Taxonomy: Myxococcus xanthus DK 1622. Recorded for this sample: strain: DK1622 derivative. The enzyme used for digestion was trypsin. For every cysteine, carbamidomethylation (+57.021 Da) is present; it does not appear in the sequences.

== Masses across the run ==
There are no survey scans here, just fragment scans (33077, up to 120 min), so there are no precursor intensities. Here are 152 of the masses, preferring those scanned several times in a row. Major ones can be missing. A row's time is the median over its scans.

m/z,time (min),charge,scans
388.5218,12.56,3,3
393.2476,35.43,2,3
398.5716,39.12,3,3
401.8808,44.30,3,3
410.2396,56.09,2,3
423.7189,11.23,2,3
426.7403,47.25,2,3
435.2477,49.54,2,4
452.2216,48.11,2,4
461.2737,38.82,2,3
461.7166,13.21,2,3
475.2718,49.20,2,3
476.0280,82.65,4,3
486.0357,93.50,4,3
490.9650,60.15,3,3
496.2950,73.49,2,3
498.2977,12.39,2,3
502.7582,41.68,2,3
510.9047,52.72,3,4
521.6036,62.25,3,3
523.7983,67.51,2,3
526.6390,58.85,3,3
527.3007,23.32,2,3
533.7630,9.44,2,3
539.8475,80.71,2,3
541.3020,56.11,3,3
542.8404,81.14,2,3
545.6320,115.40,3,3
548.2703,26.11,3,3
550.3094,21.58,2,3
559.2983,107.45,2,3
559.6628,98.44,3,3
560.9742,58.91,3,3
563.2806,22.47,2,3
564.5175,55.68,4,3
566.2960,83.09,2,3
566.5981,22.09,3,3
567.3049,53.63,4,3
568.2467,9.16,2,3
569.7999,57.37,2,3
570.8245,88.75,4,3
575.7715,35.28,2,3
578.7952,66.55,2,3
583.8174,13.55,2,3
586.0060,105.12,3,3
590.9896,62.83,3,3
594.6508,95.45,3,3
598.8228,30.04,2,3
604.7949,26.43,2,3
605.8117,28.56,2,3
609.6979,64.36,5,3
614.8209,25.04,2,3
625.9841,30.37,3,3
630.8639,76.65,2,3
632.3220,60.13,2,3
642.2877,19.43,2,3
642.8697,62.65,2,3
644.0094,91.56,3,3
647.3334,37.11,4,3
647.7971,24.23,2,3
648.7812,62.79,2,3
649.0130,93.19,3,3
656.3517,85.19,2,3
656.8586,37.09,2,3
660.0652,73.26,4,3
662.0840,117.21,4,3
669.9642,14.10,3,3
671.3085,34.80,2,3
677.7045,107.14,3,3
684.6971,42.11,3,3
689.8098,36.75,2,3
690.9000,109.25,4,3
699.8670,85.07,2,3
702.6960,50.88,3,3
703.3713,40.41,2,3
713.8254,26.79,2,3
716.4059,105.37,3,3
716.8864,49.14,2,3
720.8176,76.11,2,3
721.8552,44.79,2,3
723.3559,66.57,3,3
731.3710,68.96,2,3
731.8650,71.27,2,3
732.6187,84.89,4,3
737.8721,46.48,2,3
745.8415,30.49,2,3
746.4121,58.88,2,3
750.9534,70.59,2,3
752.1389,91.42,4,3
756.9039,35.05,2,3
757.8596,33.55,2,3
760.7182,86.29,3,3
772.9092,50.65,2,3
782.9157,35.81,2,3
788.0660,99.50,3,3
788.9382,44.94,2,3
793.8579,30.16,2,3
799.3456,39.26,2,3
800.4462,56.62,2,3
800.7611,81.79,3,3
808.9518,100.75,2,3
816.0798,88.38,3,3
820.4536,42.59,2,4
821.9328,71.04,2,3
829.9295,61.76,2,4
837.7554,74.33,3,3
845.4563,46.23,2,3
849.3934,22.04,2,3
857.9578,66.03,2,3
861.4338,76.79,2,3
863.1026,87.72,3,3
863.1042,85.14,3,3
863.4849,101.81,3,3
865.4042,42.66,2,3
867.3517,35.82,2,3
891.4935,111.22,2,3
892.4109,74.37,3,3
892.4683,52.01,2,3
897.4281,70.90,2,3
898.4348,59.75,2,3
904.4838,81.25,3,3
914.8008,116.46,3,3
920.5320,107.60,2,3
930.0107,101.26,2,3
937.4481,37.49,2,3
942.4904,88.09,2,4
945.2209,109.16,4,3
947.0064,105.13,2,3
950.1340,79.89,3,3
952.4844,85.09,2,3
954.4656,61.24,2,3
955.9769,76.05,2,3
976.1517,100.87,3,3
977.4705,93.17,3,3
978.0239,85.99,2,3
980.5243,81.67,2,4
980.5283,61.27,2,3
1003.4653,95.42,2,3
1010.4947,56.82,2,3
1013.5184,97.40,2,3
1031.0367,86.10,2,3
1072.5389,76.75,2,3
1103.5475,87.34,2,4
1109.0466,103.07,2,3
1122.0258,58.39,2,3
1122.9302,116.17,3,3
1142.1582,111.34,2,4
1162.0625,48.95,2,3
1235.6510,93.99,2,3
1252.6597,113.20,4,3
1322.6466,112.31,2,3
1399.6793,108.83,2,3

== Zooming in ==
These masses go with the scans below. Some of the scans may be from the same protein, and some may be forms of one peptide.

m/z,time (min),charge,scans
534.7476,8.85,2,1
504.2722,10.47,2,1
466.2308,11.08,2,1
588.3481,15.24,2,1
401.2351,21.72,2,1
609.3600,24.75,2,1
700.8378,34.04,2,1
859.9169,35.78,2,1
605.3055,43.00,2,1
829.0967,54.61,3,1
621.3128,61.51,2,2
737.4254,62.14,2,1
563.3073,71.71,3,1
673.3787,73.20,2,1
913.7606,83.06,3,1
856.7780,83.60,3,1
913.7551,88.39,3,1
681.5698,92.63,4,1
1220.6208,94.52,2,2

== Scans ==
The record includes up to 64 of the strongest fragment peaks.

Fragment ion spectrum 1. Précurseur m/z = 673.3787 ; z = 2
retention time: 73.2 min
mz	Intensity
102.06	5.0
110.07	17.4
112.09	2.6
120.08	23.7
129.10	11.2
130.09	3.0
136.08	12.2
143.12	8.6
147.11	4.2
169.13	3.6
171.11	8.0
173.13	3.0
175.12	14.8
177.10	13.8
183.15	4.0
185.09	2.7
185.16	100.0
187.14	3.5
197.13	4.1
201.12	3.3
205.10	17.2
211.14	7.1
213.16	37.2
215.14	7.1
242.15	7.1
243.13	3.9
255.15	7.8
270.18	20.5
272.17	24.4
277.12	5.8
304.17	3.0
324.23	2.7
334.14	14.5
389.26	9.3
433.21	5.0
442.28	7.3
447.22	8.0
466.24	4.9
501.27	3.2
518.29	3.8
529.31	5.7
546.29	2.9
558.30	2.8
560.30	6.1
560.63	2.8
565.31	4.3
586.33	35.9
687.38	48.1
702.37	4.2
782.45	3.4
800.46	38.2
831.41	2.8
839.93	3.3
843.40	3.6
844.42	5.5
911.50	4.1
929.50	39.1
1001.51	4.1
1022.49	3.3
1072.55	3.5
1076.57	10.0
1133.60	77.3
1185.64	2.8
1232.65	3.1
Rank 1: LVGFELTGSGIPR
Probability: 99%
Could also be: nothing close
Labelled peaks:
mz,ion
185.16,a_2
1133.60,y_11
687.38,y_7
929.50,y_9
800.46,y_8
213.16,b_2
586.33,y_6
272.17,y_2
120.08,imm F
270.18,b_3
205.10,internal-GF
175.12,y_1
334.14,internal-GFE
177.10,internal-GF-CO
1076.57,y_10
143.12,internal-GI-CO
447.22,internal-GFEL
171.11,internal-GI
255.15,y_2-NH3
442.28,y_4
215.14,internal-LT
211.14,internal-IP
277.12,internal-FE
529.31,y_5
102.06,imm E
433.21,internal-VGFE
911.50,y_9-H2O
197.13,internal-LT-H2O
183.15,internal-IP-CO
243.13,internal-EL
518.29,a_5
187.14,internal-LT-CO
782.45,y_8-H2O
1232.65,y_12
304.17,internal-VGF
546.29,b_5
558.30,y_11-H2O++
112.09,imm R-NH3

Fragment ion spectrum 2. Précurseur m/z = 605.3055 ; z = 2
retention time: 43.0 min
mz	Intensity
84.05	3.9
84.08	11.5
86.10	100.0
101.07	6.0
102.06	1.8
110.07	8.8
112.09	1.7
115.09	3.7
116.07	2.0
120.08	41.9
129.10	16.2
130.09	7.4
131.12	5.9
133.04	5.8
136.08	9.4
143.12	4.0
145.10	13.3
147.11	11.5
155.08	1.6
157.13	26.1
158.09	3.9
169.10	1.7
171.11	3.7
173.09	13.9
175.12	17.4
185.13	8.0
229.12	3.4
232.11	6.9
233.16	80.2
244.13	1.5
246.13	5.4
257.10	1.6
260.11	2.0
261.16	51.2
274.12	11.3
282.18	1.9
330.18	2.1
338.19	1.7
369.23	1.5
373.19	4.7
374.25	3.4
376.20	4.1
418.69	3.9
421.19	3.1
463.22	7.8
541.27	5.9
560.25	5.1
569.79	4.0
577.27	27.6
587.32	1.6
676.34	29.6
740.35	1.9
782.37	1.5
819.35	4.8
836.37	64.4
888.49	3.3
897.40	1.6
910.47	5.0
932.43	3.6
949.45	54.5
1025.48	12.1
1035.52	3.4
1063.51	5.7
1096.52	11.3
Rank 1: IFICVNSSNR
Probability: 99%
Could also be: nothing close
Labelled peaks:
mz,ion
86.10,imm L/I
233.16,a_2
836.37,y_7
949.45,y_8
261.16,b_2
120.08,imm F
676.34,y_6
577.27,y_5
175.12,y_1
274.12,internal-IC
1096.52,y_9
463.22,y_4
232.11,internal-CV-CO
133.04,imm C(cam)
246.13,internal-IC-CO
560.25,y_5-NH3
819.35,y_7-NH3
373.19,internal-ICV
376.20,y_3
418.69,y_7++
158.09,y_1-NH3
932.43,y_8-NH3
374.25,b_3
421.19,internal-FIC
260.11,internal-CV
112.09,imm R-NH3

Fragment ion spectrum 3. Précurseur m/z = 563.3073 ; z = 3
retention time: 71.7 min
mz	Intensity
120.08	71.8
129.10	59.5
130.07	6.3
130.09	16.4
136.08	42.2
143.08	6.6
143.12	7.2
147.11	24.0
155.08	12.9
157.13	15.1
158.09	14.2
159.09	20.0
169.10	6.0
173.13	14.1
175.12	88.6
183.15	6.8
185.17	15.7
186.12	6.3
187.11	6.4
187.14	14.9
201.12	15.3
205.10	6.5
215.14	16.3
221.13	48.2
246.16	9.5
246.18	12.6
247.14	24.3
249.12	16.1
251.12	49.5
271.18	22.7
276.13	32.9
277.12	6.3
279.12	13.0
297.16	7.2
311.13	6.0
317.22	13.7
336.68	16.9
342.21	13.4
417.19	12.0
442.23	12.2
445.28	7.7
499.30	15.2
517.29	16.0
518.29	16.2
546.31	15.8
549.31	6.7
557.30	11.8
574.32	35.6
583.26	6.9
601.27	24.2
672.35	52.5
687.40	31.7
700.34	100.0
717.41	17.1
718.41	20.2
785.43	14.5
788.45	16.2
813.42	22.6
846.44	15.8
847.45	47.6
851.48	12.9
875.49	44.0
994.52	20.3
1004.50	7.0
Rank 1: MERPSVISTLEQAVK
Probability: 99%
Could also be: nothing close
Labelled peaks:
mz,ion
700.34,b_6
129.10,y_1-H2O
672.35,a_6
875.49,y_8
574.32,y_5
687.40,y_6
601.27,b_5
147.11,y_1
813.42,b_7
130.09,y_1-NH3
788.45,y_7
785.43,a_7
317.22,y_3
246.18,y_2
442.23,internal-LEQA
417.19,b_3
557.30,precursor-H2O+++
445.28,y_4
583.26,b_5-H2O

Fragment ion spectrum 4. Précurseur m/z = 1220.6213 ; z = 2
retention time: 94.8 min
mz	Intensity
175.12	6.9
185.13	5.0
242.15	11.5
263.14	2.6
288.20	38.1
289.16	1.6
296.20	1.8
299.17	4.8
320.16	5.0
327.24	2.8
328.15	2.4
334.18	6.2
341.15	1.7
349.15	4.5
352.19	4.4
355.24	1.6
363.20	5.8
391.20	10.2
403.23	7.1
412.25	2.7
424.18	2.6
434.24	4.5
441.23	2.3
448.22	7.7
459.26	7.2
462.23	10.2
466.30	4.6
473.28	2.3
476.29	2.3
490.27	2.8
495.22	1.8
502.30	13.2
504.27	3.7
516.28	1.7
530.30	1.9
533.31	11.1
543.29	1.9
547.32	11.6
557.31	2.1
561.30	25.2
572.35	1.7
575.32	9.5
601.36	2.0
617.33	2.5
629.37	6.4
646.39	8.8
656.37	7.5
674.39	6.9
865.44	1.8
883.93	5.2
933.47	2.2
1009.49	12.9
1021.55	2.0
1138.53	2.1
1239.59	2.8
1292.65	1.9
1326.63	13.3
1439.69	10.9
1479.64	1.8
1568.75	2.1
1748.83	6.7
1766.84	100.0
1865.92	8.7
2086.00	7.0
Rank 1: AIGIGYVPTELSTEGSTFDVDIR
Probability: 99%
Could also be: nothing close
Labelled peaks:
mz,ion
1766.84,y_16
288.20,y_2
1326.63,y_12
502.30,y_4
1009.49,y_9
547.32,a_6
242.15,b_3
1439.69,y_13
391.20,internal-GIGY
575.32,b_6
646.39,a_7
1865.92,y_17
656.37,b_7-H2O
403.23,y_3
2086.00,y_19
674.39,b_7
175.12,y_1
1748.83,y_16-H2O
334.18,internal-IGY
883.93,y_16++
320.16,internal-GYV
185.13,b_2
1239.59,y_11
327.24,a_4
412.25,b_5
263.14,internal-YV
617.33,y_5
328.15,internal-PTE
441.23,internal-PTEL
933.47,y_17++
557.31,b_6-H2O
1138.53,y_10
1568.75,y_14
865.44,y_7
355.24,b_4

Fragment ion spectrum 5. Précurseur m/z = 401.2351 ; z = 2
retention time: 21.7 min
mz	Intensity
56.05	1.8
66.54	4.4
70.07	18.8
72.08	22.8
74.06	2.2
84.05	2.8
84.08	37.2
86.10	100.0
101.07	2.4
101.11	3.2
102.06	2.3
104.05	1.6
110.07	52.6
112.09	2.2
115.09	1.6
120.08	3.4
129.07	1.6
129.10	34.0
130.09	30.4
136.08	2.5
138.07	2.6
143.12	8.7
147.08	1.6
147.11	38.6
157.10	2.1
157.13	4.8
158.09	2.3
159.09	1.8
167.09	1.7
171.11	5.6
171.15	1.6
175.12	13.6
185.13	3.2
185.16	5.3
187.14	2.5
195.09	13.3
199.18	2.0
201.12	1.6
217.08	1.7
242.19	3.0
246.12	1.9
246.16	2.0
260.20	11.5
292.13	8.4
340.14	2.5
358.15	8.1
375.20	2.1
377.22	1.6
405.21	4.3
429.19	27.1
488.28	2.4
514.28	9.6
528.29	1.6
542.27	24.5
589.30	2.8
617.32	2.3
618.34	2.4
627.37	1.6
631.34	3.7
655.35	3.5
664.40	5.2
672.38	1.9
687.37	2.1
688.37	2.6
Rank 1: HGYAILK
Probability: 99%
Could also be: nothing close
Labelled peaks:
mz,ion
86.10,imm L/I
110.07,imm H
147.11,y_1
84.08,imm K-NH3
129.10,y_1-H2O
130.09,y_1-NH3
429.19,b_4
542.27,b_5
195.09,b_2
260.20,y_2
514.28,a_5
292.13,internal-GYA
358.15,b_3
664.40,y_6
157.13,internal-AI-CO
405.21,internal-GYAI
655.35,b_6
185.13,internal-AI
101.11,imm K
242.19,y_2-H2O
340.14,b_3-H2O
136.08,imm Y
167.09,a_2

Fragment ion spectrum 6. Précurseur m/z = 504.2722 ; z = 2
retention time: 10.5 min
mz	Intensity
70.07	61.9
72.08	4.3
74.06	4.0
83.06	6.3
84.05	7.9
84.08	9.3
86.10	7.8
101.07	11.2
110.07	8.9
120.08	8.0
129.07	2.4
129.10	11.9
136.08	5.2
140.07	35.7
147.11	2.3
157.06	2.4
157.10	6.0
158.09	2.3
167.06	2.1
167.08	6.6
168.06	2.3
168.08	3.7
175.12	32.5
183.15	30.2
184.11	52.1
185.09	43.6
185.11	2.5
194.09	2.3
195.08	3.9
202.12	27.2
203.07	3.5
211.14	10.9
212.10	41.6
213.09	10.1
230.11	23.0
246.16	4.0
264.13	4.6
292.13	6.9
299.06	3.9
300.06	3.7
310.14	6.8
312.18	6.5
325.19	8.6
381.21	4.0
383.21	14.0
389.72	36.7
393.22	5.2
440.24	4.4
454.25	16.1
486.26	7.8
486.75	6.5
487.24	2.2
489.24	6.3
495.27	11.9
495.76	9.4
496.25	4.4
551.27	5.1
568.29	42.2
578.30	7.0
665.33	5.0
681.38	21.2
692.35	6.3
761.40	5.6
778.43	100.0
Rank 1: QTPLNAAHR
Probability: 99%
Could also be: nothing close
Labelled peaks:
mz,ion
778.43,y_7
70.07,imm P
568.29,y_5
212.10,b_2-H2O
389.72,y_7++
175.12,y_1
183.15,internal-PL-CO
202.12,a_2
230.11,b_2
681.38,y_6
454.25,y_4
383.21,y_3
495.27,precursor-H2O++
101.07,a_1
211.14,internal-PL
213.09,b_2-NH3
495.76,precursor-NH3++
110.07,imm H
325.19,internal-PLN
84.05,imm Q-NH3
86.10,imm L/I
310.14,b_3-NH3
312.18,y_2
761.40,y_7-NH3
551.27,y_5-NH3
381.21,y_7-NH3++
74.06,imm T
158.09,y_1-NH3

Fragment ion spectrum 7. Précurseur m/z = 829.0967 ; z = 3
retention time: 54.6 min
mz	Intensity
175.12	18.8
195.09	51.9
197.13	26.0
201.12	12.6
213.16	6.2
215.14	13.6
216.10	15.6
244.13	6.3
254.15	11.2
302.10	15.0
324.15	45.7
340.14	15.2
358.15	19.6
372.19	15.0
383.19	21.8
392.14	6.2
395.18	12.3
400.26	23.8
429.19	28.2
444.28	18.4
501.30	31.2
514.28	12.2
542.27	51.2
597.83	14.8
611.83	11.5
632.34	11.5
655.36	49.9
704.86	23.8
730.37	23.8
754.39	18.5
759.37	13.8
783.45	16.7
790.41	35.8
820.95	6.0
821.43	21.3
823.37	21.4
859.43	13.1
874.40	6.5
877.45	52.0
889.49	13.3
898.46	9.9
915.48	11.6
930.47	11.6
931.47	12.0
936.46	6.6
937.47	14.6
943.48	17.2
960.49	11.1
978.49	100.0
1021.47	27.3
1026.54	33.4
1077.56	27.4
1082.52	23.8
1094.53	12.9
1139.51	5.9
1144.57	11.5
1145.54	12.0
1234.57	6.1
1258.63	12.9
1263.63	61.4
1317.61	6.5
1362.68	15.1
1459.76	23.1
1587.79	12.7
Relative to scan 5, this peptide measures about 1683.81 Da heavier. Shared peaks include scan 5's b_2, b_3, b_4, b_5 and b_6.
Rank 1: HGYAILKDGAPVGEVTSGTMGPTVK
Probability: 99%
Could also be: nothing close
Labelled peaks:
mz,ion
978.49,y_10
1263.63,y_13
877.45,y_9
195.09,b_2
542.27,b_5
655.36,b_6
790.41,y_8
1026.54,b_10
501.30,y_5
429.19,b_4
1077.56,y_11
197.13,internal-PV
704.86,b_14++
730.37,y_15++
1459.76,y_15
383.19,internal-PVGE
358.15,b_3
754.39,b_15++
444.28,y_4
783.45,b_7
340.14,b_3-H2O
1362.68,y_14
372.19,internal-KDGA
937.47,b_9-H2O
859.43,y_9-H2O
1587.79,y_17
201.12,internal-VT
514.28,a_5
611.83,b_12++
632.34,y_6
254.15,internal-PVG
960.49,y_10-H2O
244.13,internal-KD

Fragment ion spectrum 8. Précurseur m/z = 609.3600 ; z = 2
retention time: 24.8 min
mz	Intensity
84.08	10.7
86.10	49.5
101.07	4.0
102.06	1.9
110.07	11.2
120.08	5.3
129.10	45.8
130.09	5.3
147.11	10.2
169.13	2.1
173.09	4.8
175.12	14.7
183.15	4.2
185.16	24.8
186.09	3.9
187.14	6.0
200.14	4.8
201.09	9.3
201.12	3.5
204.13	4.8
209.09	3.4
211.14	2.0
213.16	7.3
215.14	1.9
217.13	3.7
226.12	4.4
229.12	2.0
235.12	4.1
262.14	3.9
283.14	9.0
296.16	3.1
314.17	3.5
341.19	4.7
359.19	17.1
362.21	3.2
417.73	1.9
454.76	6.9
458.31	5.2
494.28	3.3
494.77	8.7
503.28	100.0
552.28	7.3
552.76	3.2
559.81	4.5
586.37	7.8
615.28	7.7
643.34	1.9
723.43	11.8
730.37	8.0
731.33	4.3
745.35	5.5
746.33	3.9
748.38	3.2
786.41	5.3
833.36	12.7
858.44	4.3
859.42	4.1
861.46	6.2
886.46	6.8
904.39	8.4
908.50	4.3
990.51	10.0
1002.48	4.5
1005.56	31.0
Rank 1: IVPGQHQLAVR
Probability: 99%
Could also be: nothing close
Labelled peaks:
mz,ion
503.28,y_9++
86.10,imm L/I
1005.56,y_9
185.16,a_2
175.12,y_1
723.43,y_6
110.07,imm H
283.14,internal-PGQ
494.77,y_9-NH3++
586.37,y_5
213.16,b_2
454.76,y_8++
458.31,y_4
101.07,imm Q
186.09,internal-GQ
362.21,y_6++
417.73,y_7-NH3++
Further peaks fit a co-eluting peptide: EALASMGGNPDR (2+, m/z 609.28): b_2 201.09, b_3 314.17, y_6 615.28, y_8 833.36, y_9 904.39

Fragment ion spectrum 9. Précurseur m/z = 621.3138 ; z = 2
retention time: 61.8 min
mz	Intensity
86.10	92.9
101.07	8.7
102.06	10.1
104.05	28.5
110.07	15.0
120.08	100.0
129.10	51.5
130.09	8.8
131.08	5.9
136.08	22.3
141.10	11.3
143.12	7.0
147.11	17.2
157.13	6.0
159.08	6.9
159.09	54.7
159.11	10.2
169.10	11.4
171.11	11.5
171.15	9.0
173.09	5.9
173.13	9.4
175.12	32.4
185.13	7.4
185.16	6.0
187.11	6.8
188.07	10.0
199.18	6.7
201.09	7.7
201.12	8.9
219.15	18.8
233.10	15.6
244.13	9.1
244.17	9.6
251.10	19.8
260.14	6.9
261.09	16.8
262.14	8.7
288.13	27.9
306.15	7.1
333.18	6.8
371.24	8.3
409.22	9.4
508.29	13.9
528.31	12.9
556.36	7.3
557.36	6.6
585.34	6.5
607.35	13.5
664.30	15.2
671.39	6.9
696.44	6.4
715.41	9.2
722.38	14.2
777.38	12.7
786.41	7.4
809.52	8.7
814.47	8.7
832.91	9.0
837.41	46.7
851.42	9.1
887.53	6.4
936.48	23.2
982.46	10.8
Rank 1: GTFVDDVVAYR
Probability: 99%
Could also be: nothing close
Labelled peaks:
mz,ion
120.08,imm F
837.41,y_7
175.12,y_1
288.13,b_3-H2O
936.48,y_8
136.08,imm Y
722.38,y_6
508.29,y_4
607.35,y_5
409.22,y_3
306.15,b_3
159.08,b_2
131.08,a_2

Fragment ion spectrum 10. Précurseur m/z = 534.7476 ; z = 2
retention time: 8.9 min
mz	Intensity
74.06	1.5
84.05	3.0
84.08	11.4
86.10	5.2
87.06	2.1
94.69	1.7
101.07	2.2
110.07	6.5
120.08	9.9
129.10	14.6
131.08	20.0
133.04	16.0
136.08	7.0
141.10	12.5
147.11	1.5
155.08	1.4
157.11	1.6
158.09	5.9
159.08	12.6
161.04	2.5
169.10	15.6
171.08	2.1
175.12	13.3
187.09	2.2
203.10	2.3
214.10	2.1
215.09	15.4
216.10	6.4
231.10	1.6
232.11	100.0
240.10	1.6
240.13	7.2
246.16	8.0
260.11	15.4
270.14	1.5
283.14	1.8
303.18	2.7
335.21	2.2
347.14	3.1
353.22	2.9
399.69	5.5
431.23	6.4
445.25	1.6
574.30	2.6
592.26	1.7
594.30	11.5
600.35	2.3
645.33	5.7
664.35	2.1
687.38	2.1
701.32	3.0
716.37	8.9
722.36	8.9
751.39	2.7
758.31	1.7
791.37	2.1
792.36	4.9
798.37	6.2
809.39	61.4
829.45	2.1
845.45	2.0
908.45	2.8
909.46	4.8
Rank 1: CVSQYQQR
Probability: 99%
Could also be: nothing close
Labelled peaks:
mz,ion
232.11,a_2
809.39,y_6
133.04,a_1
260.11,b_2
175.12,y_1
594.30,y_4
722.36,y_5
136.08,imm Y
431.23,y_3
216.10,internal-SQ
158.09,y_1-NH3
792.36,y_6-NH3
347.14,b_3
84.05,imm Q-NH3
908.45,y_7
303.18,y_2
101.07,imm Q
791.37,y_6-H2O
157.11,y_1-H2O

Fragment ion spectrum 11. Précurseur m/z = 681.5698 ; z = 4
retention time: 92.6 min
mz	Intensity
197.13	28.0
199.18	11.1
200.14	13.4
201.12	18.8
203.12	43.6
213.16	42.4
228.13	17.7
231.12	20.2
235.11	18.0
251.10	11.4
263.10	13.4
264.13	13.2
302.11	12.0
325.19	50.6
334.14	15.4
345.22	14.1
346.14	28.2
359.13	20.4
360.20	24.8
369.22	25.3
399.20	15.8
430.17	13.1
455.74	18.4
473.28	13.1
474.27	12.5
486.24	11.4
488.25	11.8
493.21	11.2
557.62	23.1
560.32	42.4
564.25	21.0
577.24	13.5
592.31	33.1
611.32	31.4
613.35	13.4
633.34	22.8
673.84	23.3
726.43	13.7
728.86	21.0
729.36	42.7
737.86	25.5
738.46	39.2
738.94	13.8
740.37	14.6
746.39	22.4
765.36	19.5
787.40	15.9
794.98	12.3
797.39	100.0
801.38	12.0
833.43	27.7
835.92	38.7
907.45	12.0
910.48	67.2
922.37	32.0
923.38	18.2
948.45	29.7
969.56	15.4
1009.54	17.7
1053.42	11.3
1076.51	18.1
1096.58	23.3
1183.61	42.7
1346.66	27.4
Rank 1: MVDFAGWDMPVQYSSVIGEHEAVR
Probability: 99%
Could also be: nothing close
Labelled peaks:
mz,ion
797.39,y_7
910.48,y_8
325.19,internal-PVQ
203.12,a_2
729.36,y_13-NH3++
1183.61,y_11
213.16,internal-VI
835.92,y_15++
592.31,y_11++
922.37,b_8
611.32,y_5
346.14,b_3
197.13,internal-PV
1346.66,y_12
737.86,y_13++
1096.58,y_10
673.84,y_12++
557.62,y_15+++
564.25,b_5
728.86,y_13-H2O++
359.13,internal-GWD
231.12,b_2
455.74,y_8++
235.11,internal-DF-CO
228.13,internal-VQ
1009.54,y_9
787.40,y_14++
399.20,y_7++
334.14,internal-DFA
740.37,y_6
345.22,y_3
263.10,internal-DF
200.14,internal-VQ-CO
430.17,internal-AGWD
474.27,y_4
302.11,internal-WD
488.25,internal-PVQY
251.10,internal-YS
1053.42,b_9
493.21,b_4

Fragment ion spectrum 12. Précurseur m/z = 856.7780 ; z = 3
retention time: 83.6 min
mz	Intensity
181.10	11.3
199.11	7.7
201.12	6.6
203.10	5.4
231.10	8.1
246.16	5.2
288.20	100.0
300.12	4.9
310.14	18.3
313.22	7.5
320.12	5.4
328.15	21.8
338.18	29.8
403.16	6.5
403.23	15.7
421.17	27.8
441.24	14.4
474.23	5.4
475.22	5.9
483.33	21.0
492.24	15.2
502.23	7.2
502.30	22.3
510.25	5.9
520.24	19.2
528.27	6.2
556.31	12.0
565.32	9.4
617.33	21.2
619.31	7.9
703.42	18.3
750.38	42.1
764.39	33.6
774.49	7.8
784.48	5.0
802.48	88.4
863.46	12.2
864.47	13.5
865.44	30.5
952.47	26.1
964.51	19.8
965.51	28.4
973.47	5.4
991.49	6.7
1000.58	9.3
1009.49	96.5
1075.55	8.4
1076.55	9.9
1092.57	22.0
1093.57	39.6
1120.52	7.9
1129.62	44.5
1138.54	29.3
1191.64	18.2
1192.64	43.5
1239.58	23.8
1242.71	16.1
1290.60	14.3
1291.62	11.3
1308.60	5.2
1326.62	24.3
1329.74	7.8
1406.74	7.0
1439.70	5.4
Relative to scan 4, the neutral mass is about 128.08 Da heavier. Recurring here: scan 4's y_4, y_5, y_7, y_9, y_10, y_11, y_12 and y_13. Shifted by that mass: scan 4's b_4 to 483.33 (b_5 here), b_6 to 703.42 (b_7 here), b_7 to 802.48 (b_8 here).
Rank 1: KAIGIGYVPTELSTEGSTFDVDIR
Probability: 99%
Could also be: nothing close
Labelled peaks:
mz,ion
288.20,y_2
1009.49,y_9
802.48,b_8
1129.62,b_11
764.39,y_6
865.44,y_7
1138.54,y_10
952.47,y_8
1326.62,y_12
1239.58,y_11
502.30,y_4
328.15,internal-PTE
617.33,y_5
483.33,b_5
703.42,b_7
310.14,internal-PTE-H2O
1242.71,b_12
403.23,y_3
441.24,internal-PTEL
556.31,b_11-H2O++
181.10,internal-PT-H2O
565.32,b_11++
1000.58,b_10
231.10,internal-TE
1120.52,y_10-H2O
1329.74,b_13
774.49,a_8
199.11,internal-PT
313.22,b_3
991.49,y_9-H2O
201.12,internal-LS
528.27,internal-PTELS
1439.70,y_13
203.10,internal-TE-CO
1308.60,y_12-H2O
Further peaks fit a co-eluting peptide: TGFDVVQTLPLSDYR (2+, m/z 855.94): y_2 338.18, b_4 421.17, b_5 520.24, b_6 619.31, y_6 750.38, y_7 863.46, y_8 964.51, y_9 1092.57, y_10 1191.64

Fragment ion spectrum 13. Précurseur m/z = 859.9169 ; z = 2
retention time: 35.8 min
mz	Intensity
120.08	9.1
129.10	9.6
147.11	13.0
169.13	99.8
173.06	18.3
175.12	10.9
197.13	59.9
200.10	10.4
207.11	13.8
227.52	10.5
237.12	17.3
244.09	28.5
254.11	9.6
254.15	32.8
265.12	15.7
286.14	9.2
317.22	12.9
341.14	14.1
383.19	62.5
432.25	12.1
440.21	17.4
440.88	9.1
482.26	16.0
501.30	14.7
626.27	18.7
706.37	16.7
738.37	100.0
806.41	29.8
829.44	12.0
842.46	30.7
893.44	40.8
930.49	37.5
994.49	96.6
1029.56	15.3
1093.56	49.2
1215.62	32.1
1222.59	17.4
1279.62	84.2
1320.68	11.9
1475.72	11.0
Rank 1: DGAPVGEVTSGTM[Oxidation]GPTVK
Probability: 99%
Could also be: nothing close
Labelled peaks:
mz,ion
738.37,y_15++
169.13,internal-PV-CO
994.49,y_10
1279.62,y_13
383.19,internal-PVGE
197.13,internal-PV
1093.56,y_11
893.44,y_9
930.49,y_10-CH4SO
254.15,internal-PVG
1215.62,y_13-CH4SO
806.41,y_8
244.09,b_3
626.27,b_7
173.06,b_2
1222.59,y_12
440.21,b_5
706.37,y_15-CH4SO++
482.26,internal-PVGEV
1029.56,y_11-CH4SO
501.30,y_5
341.14,b_4
147.11,y_1
829.44,y_9-CH4SO
129.10,y_1-H2O
286.14,internal-VGE

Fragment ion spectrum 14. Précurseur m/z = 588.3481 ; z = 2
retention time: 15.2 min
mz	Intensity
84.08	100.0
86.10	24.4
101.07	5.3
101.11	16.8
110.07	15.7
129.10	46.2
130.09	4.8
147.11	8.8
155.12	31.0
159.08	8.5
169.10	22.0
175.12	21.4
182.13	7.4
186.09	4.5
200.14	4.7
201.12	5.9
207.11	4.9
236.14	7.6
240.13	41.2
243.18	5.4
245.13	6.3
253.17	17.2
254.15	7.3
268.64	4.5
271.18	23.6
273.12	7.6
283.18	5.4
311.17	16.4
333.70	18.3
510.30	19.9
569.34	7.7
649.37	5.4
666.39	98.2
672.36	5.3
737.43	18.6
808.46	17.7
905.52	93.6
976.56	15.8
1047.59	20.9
Rank 1: KAAPAAPPPVTR
Probability: 99%
Could also be: nothing close
Labelled peaks:
mz,ion
84.08,imm K-NH3
666.39,y_6
905.52,y_9
240.13,internal-AAP
271.18,b_3
169.10,internal-AP
175.12,y_1
1047.59,y_11
510.30,b_6
737.43,y_7
333.70,y_6++
808.46,y_8
253.17,b_3-H2O
101.11,a_1
311.17,internal-AAPA
976.56,y_10
569.34,y_5
182.13,b_2-H2O
254.15,b_3-NH3
201.12,internal-VT
243.18,a_3
649.37,y_6-NH3
200.14,b_2

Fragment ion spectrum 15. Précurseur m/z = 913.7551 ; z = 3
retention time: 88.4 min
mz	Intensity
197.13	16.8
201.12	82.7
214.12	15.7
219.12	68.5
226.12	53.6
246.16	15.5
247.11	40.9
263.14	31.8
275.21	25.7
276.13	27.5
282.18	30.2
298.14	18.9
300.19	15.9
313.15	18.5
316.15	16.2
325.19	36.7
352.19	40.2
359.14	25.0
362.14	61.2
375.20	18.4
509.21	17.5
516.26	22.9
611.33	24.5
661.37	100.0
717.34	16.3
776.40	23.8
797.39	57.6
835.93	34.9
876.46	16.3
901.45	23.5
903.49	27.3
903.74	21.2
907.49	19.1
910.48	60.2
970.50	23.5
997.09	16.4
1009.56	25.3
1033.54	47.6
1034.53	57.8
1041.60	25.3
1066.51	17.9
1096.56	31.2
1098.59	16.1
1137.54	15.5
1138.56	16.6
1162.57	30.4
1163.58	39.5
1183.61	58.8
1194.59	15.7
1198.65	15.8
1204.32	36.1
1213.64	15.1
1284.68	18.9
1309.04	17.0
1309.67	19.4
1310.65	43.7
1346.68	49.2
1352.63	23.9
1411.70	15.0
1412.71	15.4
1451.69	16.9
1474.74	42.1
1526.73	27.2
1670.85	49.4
Relative to scan 11, this peptide measures about 15.99 Da heavier. Recurring here: that scan's y_5, y_7, y_8, y_9, y_10, y_11, y_12 and y_15++. Moved by the same mass: that scan's b_2 to 247.11, b_3 to 362.14, b_4 to 509.21.
Rank 1: M[Oxidation]VDFAGWDMPVQYSSVIGEHEAVR
Probability: 99%
Could also be: nothing close
Labelled peaks:
mz,ion
219.12,a_2
362.14,b_3
910.48,y_8
1183.61,y_11
797.39,y_7
1670.85,y_15
1346.68,y_12
1474.74,y_13
247.11,b_2
325.19,internal-PVQ
835.93,y_15++
1096.56,y_10
276.13,internal-FAG
1009.56,y_9
359.14,internal-GWD
611.33,y_5
901.45,y_16++
298.14,b_3-CH4SO
509.21,b_4
Further peaks fit a co-eluting peptide: SIVDTFEGTVDPEFIR (2+, m/z 912.96): b_2 201.12, b_3 300.19, y_5 661.37, y_6 776.40, y_9 1033.54, y_10 1162.57

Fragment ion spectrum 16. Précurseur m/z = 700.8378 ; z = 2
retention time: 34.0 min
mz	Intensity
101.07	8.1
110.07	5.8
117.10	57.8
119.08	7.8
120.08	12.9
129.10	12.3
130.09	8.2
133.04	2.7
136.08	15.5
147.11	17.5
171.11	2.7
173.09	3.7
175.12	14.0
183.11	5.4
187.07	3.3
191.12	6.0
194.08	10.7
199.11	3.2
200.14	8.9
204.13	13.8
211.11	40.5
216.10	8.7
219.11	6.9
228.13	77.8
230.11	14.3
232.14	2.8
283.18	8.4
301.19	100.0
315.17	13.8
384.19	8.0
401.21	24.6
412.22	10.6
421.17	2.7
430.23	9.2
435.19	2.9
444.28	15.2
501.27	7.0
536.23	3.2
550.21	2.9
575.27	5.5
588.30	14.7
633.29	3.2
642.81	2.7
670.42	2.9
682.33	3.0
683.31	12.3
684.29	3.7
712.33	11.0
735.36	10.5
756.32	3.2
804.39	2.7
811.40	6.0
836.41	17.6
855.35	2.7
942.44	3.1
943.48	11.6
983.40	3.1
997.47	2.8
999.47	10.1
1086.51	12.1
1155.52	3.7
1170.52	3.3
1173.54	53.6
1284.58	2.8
Rank 1: VQSSYTFSAEPGK
Probability: 99%
Could also be: nothing close
Labelled peaks:
mz,ion
301.19,y_3
228.13,b_2
1173.54,y_11
211.11,b_2-NH3
836.41,y_8
147.11,y_1
136.08,imm Y
588.30,y_6
315.17,b_3
204.13,y_2
120.08,imm F
129.10,y_1-H2O
1086.51,y_10
412.22,y_4-H2O
735.36,y_7
999.47,y_9
430.23,y_4
200.14,a_2
216.10,internal-QS
283.18,y_3-H2O
130.09,y_1-NH3
101.07,imm Q
384.19,b_4-H2O
501.27,y_5
1155.52,y_11-H2O
435.19,internal-FSAE
1284.58,y_12-NH3

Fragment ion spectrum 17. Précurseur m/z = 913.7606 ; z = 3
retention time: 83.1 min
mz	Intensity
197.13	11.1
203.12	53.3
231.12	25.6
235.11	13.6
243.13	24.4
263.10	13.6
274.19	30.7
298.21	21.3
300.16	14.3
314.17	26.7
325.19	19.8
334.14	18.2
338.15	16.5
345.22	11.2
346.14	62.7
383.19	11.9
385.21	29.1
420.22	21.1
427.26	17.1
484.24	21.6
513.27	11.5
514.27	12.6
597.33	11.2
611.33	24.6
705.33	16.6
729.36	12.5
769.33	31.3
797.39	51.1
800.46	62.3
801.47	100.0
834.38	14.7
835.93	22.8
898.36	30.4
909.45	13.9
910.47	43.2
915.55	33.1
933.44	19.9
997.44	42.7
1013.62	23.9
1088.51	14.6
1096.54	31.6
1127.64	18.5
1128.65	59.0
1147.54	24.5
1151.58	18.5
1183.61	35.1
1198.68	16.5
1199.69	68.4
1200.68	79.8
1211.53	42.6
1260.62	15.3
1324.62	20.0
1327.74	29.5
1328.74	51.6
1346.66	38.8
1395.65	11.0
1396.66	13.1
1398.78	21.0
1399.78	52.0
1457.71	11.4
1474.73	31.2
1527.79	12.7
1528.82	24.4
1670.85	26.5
Same precursor as scan 15, but 5 min earlier. A modification may sit on another residue here, which would move the fragments between the two sites. Shared peaks include that scan's y_5, y_7, y_8, y_11, y_12, y_13, y_15 and y_15++.
Rank 1: MVDFAGWDM[Oxidation]PVQYSSVIGEHEAVR
Probability: 99%
Could also be: nothing close
Labelled peaks:
mz,ion
346.14,b_3
203.12,a_2
797.39,y_7
910.47,y_8
1346.66,y_12
1183.61,y_11
1474.73,y_13
274.19,y_2
1670.85,y_15
231.12,b_2
611.33,y_5
835.93,y_15++
325.19,internal-PVQ
334.14,internal-DFA
338.15,internal-HEA
1088.51,y_19++
300.16,internal-IGE
909.45,y_16++
729.36,y_13-NH3++
1457.71,y_13-NH3
345.22,y_3
Further peaks fit a co-eluting peptide: LAIEAQADVLPLAVSGTR (2+, m/z 912.51): b_3 298.21, y_4 420.22, b_4 427.26, y_8 800.46, y_11 1127.64, y_12 1198.68

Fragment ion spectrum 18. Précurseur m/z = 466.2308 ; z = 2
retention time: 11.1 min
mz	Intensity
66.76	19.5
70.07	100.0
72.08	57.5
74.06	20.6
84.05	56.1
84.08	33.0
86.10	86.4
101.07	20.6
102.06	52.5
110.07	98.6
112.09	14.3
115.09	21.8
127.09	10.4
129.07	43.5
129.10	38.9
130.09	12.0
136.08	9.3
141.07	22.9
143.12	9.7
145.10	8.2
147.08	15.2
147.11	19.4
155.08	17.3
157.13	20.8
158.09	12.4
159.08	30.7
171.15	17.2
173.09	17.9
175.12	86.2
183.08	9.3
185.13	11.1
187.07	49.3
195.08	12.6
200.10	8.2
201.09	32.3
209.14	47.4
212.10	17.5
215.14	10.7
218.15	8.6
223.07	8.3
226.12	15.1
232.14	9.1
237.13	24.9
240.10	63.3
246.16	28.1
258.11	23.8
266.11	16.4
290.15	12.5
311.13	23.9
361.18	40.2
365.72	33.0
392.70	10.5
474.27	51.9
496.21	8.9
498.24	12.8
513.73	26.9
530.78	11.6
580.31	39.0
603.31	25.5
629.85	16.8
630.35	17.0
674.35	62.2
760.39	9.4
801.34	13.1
Rank 1: EQAELADR
Probability: 90%
Could also be: nothing close
Labelled peaks:
mz,ion
86.10,imm L/I
175.12,y_1
240.10,b_2-H2O
674.35,y_6
84.05,imm E-H2O
102.06,a_1
474.27,y_4
361.18,y_3
603.31,y_5
311.13,b_3-H2O
258.11,b_2
101.07,imm Q
112.09,imm R-NH3
290.15,y_2
158.09,y_1-NH3
392.70,y_7-H2O++

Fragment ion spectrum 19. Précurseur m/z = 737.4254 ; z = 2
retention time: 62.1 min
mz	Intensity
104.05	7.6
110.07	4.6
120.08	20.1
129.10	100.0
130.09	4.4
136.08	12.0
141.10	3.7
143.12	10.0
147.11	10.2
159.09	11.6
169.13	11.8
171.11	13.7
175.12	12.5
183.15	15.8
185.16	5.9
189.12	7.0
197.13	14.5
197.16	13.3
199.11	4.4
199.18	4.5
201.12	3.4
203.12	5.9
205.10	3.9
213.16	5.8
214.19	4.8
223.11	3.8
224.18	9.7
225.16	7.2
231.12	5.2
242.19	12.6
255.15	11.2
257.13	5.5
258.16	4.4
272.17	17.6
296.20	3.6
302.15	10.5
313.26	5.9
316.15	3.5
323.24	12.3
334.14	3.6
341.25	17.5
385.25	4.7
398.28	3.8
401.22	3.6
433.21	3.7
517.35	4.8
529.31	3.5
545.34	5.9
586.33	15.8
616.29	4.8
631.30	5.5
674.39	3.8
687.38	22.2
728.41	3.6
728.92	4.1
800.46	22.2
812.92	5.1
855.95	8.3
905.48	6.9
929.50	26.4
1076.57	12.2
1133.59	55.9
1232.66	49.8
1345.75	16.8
Relative to scan 1, the neutral mass is about 128.09 Da heavier. Recurring here: that scan's y_5, y_6, y_7, y_8, y_9, y_10, y_11 and y_12. Moved by the same mass: scan 1's b_2 to 341.25 (b_3 here), b_3 to 398.28 (b_4 here), b_5 to 674.39 (b_6 here).
Rank 1: KLVGFELTGSGIPR
Probability: 99%
Could also be: nothing close
Labelled peaks:
mz,ion
1133.59,y_11
1232.66,y_12
929.50,y_9
687.38,y_7
800.46,y_8
120.08,imm F
272.17,y_2
341.25,b_3
1345.75,y_13
586.33,y_6
171.11,internal-GI
242.19,b_2
175.12,y_1
323.24,b_3-H2O
1076.57,y_10
255.15,y_2-NH3
143.12,internal-GI-CO
224.18,b_2-H2O
225.16,b_2-NH3
545.34,b_5
185.16,internal-LV-CO
313.26,a_3
213.16,internal-LV
517.35,a_5
214.19,a_2
205.10,internal-GF
674.39,b_6
398.28,b_4
433.21,internal-VGFE
334.14,internal-GFE
728.41,precursor-H2O++
529.31,y_5

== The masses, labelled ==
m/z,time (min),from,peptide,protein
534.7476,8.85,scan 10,CVSQYQQR,uppS
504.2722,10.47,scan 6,QTPLNAAHR,gcvT
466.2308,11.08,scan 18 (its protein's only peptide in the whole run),EQAELADR,Uncharacterized protein (Q1D4Z1) (rests on one peptide)
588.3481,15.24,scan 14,KAAPAAPPPVTR,Dihydrolipoamide acetyltransferase (Q1DB05)
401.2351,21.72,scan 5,HGYAILK,gcvT
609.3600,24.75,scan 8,IVPGQHQLAVR,Dihydrolipoamide acetyltransferase (Q1DB05)
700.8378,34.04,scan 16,VQSSYTFSAEPGK,Dihydrolipoamide acetyltransferase (Q1DB05)
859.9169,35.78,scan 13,DGAPVGEVTSGTM[Oxidation]GPTVK,gcvT
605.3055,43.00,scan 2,IFICVNSSNR,gcvT
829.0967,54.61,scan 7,HGYAILKDGAPVGEVTSGTMGPTVK,gcvT
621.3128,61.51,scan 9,GTFVDDVVAYR,gcvT
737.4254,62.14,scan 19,KLVGFELTGSGIPR,gcvT
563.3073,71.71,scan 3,MERPSVISTLEQAVK,uppS
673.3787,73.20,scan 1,LVGFELTGSGIPR,gcvT
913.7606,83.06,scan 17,MVDFAGWDM[Oxidation]PVQYSSVIGEHEAVR,gcvT
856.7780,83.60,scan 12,KAIGIGYVPTELSTEGSTFDVDIR,gcvT
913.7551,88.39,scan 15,M[Oxidation]VDFAGWDMPVQYSSVIGEHEAVR,gcvT
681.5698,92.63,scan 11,MVDFAGWDMPVQYSSVIGEHEAVR,gcvT
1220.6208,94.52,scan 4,AIGIGYVPTELSTEGSTFDVDIR,gcvT

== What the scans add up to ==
- Scans 1, 2, 4, 5, 6, 7, 9, 11, 12, 13, 15, 17 and 19: 11 peptides of Aminomethyltransferase (gcvT, Q1D7X4). These scans cover residues 6-14, 20-43, 94-104, 110-119 and 283-345 of its 362 residues.
- Scans 3 and 10: 2 peptides of Isoprenyl transferase (uppS, Q1D999). These scans cover residues 1-15 and 234-241 of its 263 residues.
- Scans 8, 14 and 16: 3 peptides of Dihydrolipoamide acetyltransferase (MXAN_1924, Q1DB05). These scans cover residues 138-148, 169-181 and 218-229 of its 234 residues.